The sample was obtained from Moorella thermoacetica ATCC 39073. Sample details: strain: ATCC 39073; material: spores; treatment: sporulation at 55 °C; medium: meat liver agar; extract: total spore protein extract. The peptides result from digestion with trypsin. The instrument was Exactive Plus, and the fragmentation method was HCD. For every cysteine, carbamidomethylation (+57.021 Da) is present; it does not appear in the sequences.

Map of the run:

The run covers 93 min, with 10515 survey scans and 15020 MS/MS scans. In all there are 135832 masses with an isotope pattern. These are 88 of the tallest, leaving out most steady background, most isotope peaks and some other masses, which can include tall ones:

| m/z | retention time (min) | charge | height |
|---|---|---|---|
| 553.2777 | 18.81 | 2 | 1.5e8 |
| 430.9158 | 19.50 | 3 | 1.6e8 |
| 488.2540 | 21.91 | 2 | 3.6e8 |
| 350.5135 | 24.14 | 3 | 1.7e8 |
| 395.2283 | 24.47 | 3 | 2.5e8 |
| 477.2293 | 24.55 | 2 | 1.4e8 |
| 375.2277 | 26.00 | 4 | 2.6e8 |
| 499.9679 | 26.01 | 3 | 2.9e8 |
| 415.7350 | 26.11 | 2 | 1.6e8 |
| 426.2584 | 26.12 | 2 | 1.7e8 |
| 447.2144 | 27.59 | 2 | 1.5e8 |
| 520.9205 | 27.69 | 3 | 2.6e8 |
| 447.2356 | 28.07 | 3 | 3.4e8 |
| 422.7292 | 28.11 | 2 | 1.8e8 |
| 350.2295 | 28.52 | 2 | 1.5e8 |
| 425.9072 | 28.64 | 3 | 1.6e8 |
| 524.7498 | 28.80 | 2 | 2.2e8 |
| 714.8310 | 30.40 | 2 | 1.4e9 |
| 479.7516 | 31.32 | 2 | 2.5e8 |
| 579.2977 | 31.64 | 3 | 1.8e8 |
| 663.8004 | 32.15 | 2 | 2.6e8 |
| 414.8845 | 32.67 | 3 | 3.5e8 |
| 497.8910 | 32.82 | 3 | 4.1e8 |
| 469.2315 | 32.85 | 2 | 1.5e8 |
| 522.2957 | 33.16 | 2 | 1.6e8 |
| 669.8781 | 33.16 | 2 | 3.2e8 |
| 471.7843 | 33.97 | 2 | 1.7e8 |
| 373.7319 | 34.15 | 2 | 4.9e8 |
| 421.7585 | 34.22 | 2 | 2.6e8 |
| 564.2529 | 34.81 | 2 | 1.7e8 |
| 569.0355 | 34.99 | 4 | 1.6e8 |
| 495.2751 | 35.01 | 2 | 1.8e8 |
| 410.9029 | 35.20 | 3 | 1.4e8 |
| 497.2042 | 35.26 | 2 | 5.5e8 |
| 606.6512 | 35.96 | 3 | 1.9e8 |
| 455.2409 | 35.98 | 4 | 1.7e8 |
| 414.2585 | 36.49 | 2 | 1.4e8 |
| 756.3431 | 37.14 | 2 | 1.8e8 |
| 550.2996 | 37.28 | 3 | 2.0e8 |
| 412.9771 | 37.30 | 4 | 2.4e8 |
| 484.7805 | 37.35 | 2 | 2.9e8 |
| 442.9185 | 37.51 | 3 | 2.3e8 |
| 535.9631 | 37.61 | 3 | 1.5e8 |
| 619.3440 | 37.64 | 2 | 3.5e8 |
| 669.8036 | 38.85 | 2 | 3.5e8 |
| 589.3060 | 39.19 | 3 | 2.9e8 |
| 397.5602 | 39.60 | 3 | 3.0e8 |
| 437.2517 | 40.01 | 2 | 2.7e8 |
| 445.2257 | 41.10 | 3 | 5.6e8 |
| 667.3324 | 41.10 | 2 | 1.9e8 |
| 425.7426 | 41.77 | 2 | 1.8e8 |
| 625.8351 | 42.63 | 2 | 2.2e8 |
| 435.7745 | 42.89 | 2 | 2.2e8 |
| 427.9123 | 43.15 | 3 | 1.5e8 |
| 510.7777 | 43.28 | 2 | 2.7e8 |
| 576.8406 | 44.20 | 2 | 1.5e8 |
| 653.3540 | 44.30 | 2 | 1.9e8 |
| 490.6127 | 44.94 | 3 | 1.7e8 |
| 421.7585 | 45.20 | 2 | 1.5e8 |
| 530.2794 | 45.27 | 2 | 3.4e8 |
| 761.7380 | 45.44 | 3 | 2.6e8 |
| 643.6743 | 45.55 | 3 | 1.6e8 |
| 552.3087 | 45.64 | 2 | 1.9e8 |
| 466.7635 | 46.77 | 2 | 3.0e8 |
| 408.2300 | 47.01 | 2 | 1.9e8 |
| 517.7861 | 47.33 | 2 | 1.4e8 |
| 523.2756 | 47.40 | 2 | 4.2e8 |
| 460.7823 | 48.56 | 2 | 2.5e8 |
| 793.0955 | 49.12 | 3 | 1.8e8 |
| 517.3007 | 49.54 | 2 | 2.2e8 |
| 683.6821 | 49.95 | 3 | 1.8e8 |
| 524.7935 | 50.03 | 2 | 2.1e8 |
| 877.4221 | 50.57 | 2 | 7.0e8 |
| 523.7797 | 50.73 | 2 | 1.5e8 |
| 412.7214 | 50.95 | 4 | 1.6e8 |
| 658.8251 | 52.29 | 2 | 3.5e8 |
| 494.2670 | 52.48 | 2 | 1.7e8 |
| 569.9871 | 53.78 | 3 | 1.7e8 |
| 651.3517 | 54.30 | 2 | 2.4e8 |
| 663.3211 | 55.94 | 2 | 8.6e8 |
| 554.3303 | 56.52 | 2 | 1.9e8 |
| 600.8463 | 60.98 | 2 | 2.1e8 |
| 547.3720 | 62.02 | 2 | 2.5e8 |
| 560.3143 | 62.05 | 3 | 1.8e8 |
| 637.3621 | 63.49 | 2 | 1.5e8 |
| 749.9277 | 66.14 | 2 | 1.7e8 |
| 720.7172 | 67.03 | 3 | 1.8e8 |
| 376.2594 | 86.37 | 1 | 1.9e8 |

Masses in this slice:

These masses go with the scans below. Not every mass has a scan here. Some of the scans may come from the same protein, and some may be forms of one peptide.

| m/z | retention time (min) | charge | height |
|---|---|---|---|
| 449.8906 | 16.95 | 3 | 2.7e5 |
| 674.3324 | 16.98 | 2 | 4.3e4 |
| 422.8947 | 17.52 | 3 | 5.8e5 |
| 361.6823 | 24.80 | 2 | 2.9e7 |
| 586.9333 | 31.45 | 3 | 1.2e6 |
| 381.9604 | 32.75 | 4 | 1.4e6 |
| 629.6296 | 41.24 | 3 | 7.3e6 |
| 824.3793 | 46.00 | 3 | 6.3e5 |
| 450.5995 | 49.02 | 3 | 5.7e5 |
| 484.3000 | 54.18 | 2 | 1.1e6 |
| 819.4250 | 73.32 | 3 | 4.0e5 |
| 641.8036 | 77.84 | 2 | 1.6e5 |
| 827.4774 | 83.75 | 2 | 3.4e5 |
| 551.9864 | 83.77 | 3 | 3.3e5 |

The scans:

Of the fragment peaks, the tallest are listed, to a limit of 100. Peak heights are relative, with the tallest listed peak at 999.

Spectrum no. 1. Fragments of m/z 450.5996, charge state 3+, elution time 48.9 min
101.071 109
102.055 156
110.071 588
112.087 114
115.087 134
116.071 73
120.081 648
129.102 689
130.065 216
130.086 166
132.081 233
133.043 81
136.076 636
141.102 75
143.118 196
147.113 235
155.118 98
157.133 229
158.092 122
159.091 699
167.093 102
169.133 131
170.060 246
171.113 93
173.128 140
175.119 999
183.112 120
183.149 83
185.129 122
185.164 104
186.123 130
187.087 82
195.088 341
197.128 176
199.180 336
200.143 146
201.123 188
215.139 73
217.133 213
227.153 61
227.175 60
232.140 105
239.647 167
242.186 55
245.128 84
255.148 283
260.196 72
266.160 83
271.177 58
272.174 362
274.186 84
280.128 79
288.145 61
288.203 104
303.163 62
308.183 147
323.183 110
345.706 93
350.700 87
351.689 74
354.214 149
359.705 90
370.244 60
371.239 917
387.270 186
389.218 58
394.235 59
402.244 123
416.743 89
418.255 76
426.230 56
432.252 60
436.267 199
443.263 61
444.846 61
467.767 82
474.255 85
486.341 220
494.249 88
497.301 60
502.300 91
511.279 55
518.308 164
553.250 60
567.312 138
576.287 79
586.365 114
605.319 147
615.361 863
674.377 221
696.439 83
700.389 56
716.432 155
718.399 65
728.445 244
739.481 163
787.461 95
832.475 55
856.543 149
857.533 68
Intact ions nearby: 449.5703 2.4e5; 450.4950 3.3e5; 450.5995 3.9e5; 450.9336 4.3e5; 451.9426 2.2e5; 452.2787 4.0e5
Peptide call: WLGHKLPFPVR
Certainty: 99%
Other possibilities: none in contention
Peak labels: H immonium 110.071 | R-NH3 immonium 112.087 | F immonium 120.081 | y1-NH3 158.092 | W immonium 159.091 | y1 175.119 | y3^2+ 186.123 | a2 272.174 | y2 274.186 | b5-NH3^2+ 303.163 | y5^2+ 308.183 | GHK internal 323.183 | y3-NH3 354.214 | b6-NH3^2+ 359.705 | y3 371.239 | b7^2+ 416.743 | LGHK internal 436.267 | b4 494.249 | y8^2+ 497.301 | y4 518.308 | b5-NH3 605.319 | y5 615.361 | b6-NH3 718.399 | y6 728.445 | b7 832.475 | y7 856.543

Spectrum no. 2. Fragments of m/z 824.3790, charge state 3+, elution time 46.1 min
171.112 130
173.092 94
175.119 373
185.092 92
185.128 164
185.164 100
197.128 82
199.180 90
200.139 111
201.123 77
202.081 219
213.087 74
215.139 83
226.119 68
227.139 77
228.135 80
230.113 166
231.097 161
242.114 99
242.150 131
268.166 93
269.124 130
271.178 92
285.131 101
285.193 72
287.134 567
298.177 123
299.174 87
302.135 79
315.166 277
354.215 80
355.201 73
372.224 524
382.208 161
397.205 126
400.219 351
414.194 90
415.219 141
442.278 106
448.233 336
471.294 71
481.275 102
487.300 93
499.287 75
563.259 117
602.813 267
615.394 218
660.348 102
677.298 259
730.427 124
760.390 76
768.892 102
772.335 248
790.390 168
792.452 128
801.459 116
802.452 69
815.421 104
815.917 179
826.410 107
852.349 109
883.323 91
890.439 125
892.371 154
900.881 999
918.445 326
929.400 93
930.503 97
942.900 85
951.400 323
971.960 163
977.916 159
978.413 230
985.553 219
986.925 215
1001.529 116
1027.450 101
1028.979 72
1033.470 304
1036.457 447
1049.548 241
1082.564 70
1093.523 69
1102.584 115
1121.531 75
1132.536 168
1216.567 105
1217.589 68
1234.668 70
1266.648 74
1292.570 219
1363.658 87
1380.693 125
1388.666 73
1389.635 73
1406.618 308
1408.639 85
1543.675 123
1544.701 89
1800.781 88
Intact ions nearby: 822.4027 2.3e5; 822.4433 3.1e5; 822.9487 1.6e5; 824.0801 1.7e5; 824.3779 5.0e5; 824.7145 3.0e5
Peptide call: TGAGIVATPCHNCVDQLNDLCR
Certainty: 99%
Other possibilities: none in contention
Peak labels: GI internal 171.112 | AT internal 173.092 | y1 175.119 | LN-CO internal 200.139 | LN internal 228.135 | b3 230.113 | QL internal 242.150 | b4-H2O 269.124 | b4 287.134 | GAGI internal 299.174 | a5 372.224 | b5-H2O 382.208 | b5 400.219 | y3 448.233 | a6 471.294 | b6-H2O 481.275 | b6 499.287 | y4 563.259 | y5 677.298 | y12^2+ 772.335 | y6 790.390 | y13^2+ 852.349 | y14-NH3^2+ 892.371 | y14^2+ 900.881 | y7 918.445 | y15-NH3^2+ 942.900 | y15^2+ 951.400 | y16-H2O^2+ 977.916 | y16-NH3^2+ 978.413 | y16^2+ 986.925 | y17-H2O^2+ 1027.450 | y8 1033.470 | y17^2+ 1036.457 | y9 1132.536 | y10 1292.570 | y11 1406.618 | y12 1543.675

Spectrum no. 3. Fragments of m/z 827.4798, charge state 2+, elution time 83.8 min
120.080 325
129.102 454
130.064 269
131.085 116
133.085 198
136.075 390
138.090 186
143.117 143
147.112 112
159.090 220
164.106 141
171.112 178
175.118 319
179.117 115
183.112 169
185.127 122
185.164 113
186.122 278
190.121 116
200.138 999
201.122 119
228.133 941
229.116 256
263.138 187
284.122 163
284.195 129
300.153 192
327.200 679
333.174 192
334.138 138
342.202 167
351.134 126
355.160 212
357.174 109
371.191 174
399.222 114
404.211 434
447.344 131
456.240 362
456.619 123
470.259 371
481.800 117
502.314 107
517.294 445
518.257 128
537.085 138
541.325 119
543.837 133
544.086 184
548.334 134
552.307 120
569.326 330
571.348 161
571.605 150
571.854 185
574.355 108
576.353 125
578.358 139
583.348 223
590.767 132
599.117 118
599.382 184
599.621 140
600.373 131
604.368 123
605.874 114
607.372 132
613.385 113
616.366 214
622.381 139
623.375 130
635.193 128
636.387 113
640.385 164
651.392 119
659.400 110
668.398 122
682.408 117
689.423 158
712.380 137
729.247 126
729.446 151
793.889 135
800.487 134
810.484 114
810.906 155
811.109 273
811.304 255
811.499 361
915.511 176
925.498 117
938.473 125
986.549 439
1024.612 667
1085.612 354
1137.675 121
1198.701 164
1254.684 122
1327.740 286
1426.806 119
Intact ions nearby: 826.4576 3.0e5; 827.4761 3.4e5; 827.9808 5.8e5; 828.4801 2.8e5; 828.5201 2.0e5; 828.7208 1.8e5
Peptide call: NLVELVADALVIAGKE
Certainty: 90%
Other possibilities: none in contention
Peak labels: a2 200.138 | b2 228.133 | LVA internal 284.195 | DAL internal 300.153 | b3 327.200 | y3 333.174 | LVE internal 342.202 | VADA internal 357.174 | ADAL internal 371.191 | LVAD internal 399.222 | y4 404.211 | b4 456.240 | y5 517.294 | b5-NH3 552.307 | b5 569.326 | y6 616.366 | b6 668.398 | y7 729.446 | y8 800.487 | y9 915.511 | b9 925.498 | y10 986.549 | y11 1085.612 | y12 1198.701 | y13 1327.740 | y14 1426.806

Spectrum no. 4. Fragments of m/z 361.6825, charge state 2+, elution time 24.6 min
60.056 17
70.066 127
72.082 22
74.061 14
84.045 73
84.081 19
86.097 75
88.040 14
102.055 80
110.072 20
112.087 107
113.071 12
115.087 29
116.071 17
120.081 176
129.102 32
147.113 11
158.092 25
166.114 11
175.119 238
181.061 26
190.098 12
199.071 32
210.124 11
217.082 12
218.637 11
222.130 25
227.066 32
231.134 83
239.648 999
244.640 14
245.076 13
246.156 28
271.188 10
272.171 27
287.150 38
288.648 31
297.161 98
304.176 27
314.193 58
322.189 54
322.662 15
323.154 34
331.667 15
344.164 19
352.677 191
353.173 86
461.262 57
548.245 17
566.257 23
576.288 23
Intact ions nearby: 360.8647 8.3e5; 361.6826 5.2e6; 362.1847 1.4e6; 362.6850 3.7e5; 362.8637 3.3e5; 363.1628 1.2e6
Peptide call: not identified

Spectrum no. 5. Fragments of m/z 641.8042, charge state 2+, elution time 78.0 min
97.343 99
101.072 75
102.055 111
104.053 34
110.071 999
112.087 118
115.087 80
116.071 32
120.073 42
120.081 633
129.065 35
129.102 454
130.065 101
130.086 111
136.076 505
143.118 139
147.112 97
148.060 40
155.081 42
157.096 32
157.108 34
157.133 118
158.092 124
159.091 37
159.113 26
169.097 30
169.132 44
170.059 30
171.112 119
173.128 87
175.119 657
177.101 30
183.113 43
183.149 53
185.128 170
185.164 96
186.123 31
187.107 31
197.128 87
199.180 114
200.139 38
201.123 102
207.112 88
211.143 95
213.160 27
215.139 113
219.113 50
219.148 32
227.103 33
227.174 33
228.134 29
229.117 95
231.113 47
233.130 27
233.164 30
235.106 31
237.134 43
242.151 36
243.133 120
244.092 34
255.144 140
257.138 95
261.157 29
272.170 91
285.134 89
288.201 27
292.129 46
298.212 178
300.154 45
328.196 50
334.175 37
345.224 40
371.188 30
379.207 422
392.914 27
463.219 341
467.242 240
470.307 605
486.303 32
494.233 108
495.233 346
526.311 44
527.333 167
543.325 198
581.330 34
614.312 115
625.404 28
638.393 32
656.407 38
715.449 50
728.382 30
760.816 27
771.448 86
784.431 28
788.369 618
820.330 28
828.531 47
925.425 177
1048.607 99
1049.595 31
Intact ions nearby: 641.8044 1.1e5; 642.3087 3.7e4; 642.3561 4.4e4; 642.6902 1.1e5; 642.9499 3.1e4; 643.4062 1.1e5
Peptide call: no confident match

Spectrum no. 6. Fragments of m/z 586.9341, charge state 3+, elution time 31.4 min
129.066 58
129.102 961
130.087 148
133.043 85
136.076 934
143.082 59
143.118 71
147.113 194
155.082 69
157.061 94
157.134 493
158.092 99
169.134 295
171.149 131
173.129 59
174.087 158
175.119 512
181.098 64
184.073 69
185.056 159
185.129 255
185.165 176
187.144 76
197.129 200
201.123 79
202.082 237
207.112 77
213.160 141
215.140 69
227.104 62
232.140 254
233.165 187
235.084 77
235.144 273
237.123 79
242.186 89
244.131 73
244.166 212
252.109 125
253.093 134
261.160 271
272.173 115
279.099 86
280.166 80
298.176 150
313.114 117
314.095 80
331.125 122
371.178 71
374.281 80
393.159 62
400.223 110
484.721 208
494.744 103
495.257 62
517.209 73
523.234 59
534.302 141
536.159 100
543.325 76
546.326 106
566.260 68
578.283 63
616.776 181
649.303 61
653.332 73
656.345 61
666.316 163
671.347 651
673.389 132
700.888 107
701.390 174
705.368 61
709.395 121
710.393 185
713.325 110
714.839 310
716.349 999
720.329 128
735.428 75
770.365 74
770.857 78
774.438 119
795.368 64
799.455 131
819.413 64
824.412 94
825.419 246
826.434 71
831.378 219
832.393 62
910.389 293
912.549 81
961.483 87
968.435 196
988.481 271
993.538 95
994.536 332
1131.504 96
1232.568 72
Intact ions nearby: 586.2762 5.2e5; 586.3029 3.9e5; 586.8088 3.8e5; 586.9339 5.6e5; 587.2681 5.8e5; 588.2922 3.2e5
Peptide call: NSEPVTYHDPCNLGR
Certainty: 99%
Other possibilities: none in contention
Peak labels: C(cam) immonium 133.043 | Y immonium 136.076 | y1-NH3 158.092 | a2 174.087 | y1 175.119 | b2-H2O 184.073 | b2-NH3 185.056 | b2 202.082 | y2 232.140 | PVT-H2O internal 280.166 | PVT internal 298.176 | b3-H2O 313.114 | b3-NH3 314.095 | b3 331.125 | y8^2+ 484.721 | y9^2+ 566.260 | y10^2+ 616.776 | y11^2+ 666.316 | PVTYHD internal 713.325 | y12^2+ 714.839 | y6 716.349 | y7 831.378 | y8 968.435 | y9 1131.504

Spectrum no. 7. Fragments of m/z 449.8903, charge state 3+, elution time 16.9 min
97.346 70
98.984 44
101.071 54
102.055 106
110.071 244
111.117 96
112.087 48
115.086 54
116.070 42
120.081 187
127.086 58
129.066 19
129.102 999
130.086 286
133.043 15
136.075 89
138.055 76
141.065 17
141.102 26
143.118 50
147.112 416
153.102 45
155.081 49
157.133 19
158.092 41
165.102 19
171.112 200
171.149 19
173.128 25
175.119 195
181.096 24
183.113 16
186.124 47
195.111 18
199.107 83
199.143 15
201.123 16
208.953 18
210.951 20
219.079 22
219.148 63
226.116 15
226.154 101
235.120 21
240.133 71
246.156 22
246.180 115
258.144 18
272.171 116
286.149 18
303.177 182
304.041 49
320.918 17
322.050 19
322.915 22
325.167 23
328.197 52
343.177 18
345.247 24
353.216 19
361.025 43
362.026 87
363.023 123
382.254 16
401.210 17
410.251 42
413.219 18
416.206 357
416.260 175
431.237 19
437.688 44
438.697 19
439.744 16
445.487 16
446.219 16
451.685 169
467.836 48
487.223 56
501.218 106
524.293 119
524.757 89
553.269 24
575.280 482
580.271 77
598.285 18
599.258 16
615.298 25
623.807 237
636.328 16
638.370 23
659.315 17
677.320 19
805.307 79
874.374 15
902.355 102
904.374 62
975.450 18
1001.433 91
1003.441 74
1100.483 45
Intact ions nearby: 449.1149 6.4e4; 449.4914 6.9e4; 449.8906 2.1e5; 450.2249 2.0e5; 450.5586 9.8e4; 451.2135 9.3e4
Peptide call: TPTERECEVVK
Certainty: 99%
Other possibilities: none in contention
Peak labels: E immonium 102.055 | R-NH3 immonium 112.087 | y1-H2O 129.102 | y1-NH3 130.086 | C(cam) immonium 133.043 | y1 147.112 | a2 171.112 | y3^2+ 173.128 | b2-H2O 181.096 | b2 199.107 | y2 246.180 | y3 345.247 | y10^3+ 416.206 | b7^2+ 437.688 | y8^2+ 524.757 | y9^2+ 575.280 | y10-NH3^2+ 615.298 | y10^2+ 623.807 | b7 874.374

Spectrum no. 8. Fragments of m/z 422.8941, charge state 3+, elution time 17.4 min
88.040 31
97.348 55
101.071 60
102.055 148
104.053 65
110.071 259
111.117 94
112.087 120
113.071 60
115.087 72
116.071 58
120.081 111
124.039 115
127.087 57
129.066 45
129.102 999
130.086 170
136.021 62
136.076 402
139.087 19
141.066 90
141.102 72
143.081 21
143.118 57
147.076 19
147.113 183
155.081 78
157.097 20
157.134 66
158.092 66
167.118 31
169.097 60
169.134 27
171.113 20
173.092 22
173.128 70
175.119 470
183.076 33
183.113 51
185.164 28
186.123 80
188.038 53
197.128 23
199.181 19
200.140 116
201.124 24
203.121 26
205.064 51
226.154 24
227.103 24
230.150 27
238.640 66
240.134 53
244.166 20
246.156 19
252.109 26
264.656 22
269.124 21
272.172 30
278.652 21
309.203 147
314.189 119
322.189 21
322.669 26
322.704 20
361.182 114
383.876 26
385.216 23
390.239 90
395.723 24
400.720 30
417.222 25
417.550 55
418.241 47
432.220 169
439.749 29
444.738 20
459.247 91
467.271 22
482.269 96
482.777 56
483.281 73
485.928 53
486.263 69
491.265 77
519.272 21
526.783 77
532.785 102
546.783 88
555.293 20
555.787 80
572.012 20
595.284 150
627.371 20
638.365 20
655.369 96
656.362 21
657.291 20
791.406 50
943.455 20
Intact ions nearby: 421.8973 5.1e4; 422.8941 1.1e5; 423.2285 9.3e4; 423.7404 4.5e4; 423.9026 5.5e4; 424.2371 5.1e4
Peptide call: YRRPVYAGER
Certainty: 99%
Other possibilities: none in contention
Peak labels: E immonium 102.055 | R-NH3 immonium 112.087 | Y immonium 136.076 | y1-NH3 158.092 | y1 175.119 | b3^2+ 238.640 | b4-NH3^2+ 278.652 | y3 361.182 | precursor-NH3^3+ 417.222 | y4 432.220 | b3-NH3 459.247 | b9^2+ 546.783 | y5 595.284 | b5-NH3 655.369 | y7 791.406

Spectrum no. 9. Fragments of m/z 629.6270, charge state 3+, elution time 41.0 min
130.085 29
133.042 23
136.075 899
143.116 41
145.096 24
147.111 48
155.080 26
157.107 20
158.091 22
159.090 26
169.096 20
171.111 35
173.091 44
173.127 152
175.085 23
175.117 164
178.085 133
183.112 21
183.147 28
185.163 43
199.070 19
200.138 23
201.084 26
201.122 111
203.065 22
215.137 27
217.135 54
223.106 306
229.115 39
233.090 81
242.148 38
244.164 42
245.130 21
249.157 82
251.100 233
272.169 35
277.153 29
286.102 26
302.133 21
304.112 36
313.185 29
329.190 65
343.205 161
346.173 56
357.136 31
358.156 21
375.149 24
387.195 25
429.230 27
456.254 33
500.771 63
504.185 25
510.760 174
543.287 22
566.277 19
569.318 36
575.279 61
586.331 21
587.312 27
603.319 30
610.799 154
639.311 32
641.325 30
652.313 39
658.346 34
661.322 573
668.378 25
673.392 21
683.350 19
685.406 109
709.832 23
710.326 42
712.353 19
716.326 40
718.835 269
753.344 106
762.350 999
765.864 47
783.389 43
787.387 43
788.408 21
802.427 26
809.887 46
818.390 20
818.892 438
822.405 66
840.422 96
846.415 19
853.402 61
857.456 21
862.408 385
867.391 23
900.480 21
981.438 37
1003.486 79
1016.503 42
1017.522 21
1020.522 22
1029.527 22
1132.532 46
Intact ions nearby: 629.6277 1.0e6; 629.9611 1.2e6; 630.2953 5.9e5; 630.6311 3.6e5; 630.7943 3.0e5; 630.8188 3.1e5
Peptide call: unassigned

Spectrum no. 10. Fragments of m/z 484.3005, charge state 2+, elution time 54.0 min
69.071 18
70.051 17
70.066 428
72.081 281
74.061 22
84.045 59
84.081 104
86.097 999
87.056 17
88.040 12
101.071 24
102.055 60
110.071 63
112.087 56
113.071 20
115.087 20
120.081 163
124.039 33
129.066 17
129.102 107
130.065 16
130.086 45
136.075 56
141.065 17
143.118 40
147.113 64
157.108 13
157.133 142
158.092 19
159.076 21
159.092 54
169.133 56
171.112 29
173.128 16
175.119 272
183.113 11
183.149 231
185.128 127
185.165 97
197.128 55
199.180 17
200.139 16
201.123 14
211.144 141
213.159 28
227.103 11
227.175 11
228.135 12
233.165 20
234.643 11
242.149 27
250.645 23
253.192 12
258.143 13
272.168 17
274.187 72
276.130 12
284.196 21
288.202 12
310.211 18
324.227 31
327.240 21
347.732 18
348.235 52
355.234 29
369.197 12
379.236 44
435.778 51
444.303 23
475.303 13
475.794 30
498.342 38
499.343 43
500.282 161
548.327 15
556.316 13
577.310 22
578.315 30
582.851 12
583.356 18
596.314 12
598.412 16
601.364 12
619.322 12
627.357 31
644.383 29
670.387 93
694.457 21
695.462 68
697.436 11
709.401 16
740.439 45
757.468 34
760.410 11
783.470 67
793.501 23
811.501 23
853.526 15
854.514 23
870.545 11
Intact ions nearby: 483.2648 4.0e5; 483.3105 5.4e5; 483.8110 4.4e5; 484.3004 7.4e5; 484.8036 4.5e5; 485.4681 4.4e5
Peptide call: LALGIPEVR
Certainty: 99%
Other possibilities: none in contention
Peak labels: P immonium 70.066 | V immonium 72.081 | E-H2O immonium 84.045 | L/I immonium 86.097 | E immonium 102.055 | R-NH3 immonium 112.087 | LG-CO internal 143.118 | y1-H2O 157.108 | a2 157.133 | y1-NH3 158.092 | LG internal 171.112 | y1 175.119 | IP-CO internal 183.149 | b2 185.128 | IP internal 211.144 | PE internal 227.103 | ALG internal 242.149 | y4^2+ 250.645 | y2 274.187 | LGI internal 284.196 | a4 327.240 | b4 355.234 | y4 500.282 | y6 670.387 | y7 783.470 | y8 854.514

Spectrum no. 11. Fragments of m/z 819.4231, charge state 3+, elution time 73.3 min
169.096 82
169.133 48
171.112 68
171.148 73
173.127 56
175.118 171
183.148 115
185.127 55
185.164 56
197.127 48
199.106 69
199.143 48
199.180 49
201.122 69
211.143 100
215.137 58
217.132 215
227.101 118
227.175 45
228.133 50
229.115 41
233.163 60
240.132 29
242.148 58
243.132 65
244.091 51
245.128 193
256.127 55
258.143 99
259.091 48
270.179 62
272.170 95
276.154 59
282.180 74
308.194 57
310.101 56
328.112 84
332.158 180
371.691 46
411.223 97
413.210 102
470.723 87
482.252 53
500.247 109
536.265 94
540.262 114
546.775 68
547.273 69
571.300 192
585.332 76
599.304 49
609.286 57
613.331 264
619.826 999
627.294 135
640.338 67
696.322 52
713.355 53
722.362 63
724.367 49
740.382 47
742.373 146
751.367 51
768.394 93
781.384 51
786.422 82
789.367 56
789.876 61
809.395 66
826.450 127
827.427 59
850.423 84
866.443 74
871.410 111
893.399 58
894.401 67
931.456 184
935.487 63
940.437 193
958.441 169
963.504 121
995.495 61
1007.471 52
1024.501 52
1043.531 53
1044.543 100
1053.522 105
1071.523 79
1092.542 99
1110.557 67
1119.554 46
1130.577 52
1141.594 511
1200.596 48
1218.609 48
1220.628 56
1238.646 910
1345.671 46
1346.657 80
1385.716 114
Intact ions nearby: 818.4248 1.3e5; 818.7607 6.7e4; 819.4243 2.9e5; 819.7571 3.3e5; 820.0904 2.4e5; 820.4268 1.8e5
Peptide call: PFSPAIEESLFPPLYQNLHEK
Certainty: 99%
Other possibilities: none in contention
Peak labels: PA internal 169.096 | SL-CO internal 173.127 | PL-CO internal 183.148 | AI internal 185.127 | SL internal 201.122 | PL internal 211.143 | IE-CO internal 215.137 | a2 217.132 | NL internal 228.133 | IE internal 243.132 | b2 245.128 | SPA internal 256.127 | y2-H2O 258.143 | EE internal 259.091 | y2 276.154 | PAI internal 282.180 | PPL internal 308.194 | b3 332.158 | PAIE internal 411.223 | y3 413.210 | b5 500.247 | PAIEE internal 540.262 | y9^2+ 571.300 | a6 585.332 | b6 613.331 | y10^2+ 619.826 | PAIEES internal 627.294 | y5 640.338 | PPLYQN internal 713.355 | b7-H2O 724.367 | b7 742.373 | y6-NH3 751.367 | y6 768.394 | b8 871.410 | y7 931.456 | b9-H2O 940.437 | b9 958.441 | a10 1043.531 | y8 1044.543 | b10-H2O 1053.522 | b10 1071.523 | y9 1141.594 | b11-H2O 1200.596 | y10-H2O 1220.628 | y10 1238.646 | y11 1385.716

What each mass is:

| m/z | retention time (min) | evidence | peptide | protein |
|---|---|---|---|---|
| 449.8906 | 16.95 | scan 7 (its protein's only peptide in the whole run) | TPTERECEVVK | Creatininase (Q2RG80) (rests on one peptide) |
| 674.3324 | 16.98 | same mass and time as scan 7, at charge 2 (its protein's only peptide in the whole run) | TPTERECEVVK | Creatininase (Q2RG80) (rests on one peptide) |
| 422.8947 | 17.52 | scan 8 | YRRPVYAGER | Thioesterase domain-containing protein (Q2RJY0) |
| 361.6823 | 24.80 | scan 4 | unlabelled | - |
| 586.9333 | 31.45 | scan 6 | NSEPVTYHDPCNLGR | 4Fe-4S ferredoxin-type domain-containing protein (Q2RIH7) |
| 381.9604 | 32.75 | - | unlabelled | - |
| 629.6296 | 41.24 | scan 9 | unlabelled | - |
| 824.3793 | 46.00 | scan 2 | TGAGIVATPCHNCVDQLNDLCR | 4Fe-4S ferredoxin-type domain-containing protein (Q2RIH7) |
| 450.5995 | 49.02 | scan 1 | WLGHKLPFPVR | 4Fe-4S ferredoxin-type domain-containing protein (Q2RIH7) |
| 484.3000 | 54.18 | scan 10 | LALGIPEVR | Thioesterase domain-containing protein (Q2RJY0) |
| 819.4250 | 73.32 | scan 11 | PFSPAIEESLFPPLYQNLHEK | 4Fe-4S ferredoxin-type domain-containing protein (Q2RIH7) |
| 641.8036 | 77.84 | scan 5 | unlabelled | - |
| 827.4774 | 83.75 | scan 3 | NLVELVADALVIAGKE | 4Fe-4S ferredoxin-type domain-containing protein (Q2RIH7) |
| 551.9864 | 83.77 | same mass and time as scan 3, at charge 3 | NLVELVADALVIAGKE | 4Fe-4S ferredoxin-type domain-containing protein (Q2RIH7) |

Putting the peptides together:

- Scans 1, 2, 3, 6 and 11: 5 peptides of 4Fe-4S ferredoxin-type domain-containing protein (Moth_1452, Q2RIH7). These scans cover residues 2-22, 258-268, 290-304, 366-387 and 397-412 of its 412 residues.
- Scans 8 and 10: 2 peptides of Thioesterase domain-containing protein (Moth_0943, Q2RJY0). These scans cover residues 46-54 and 138-147 of its 194 residues.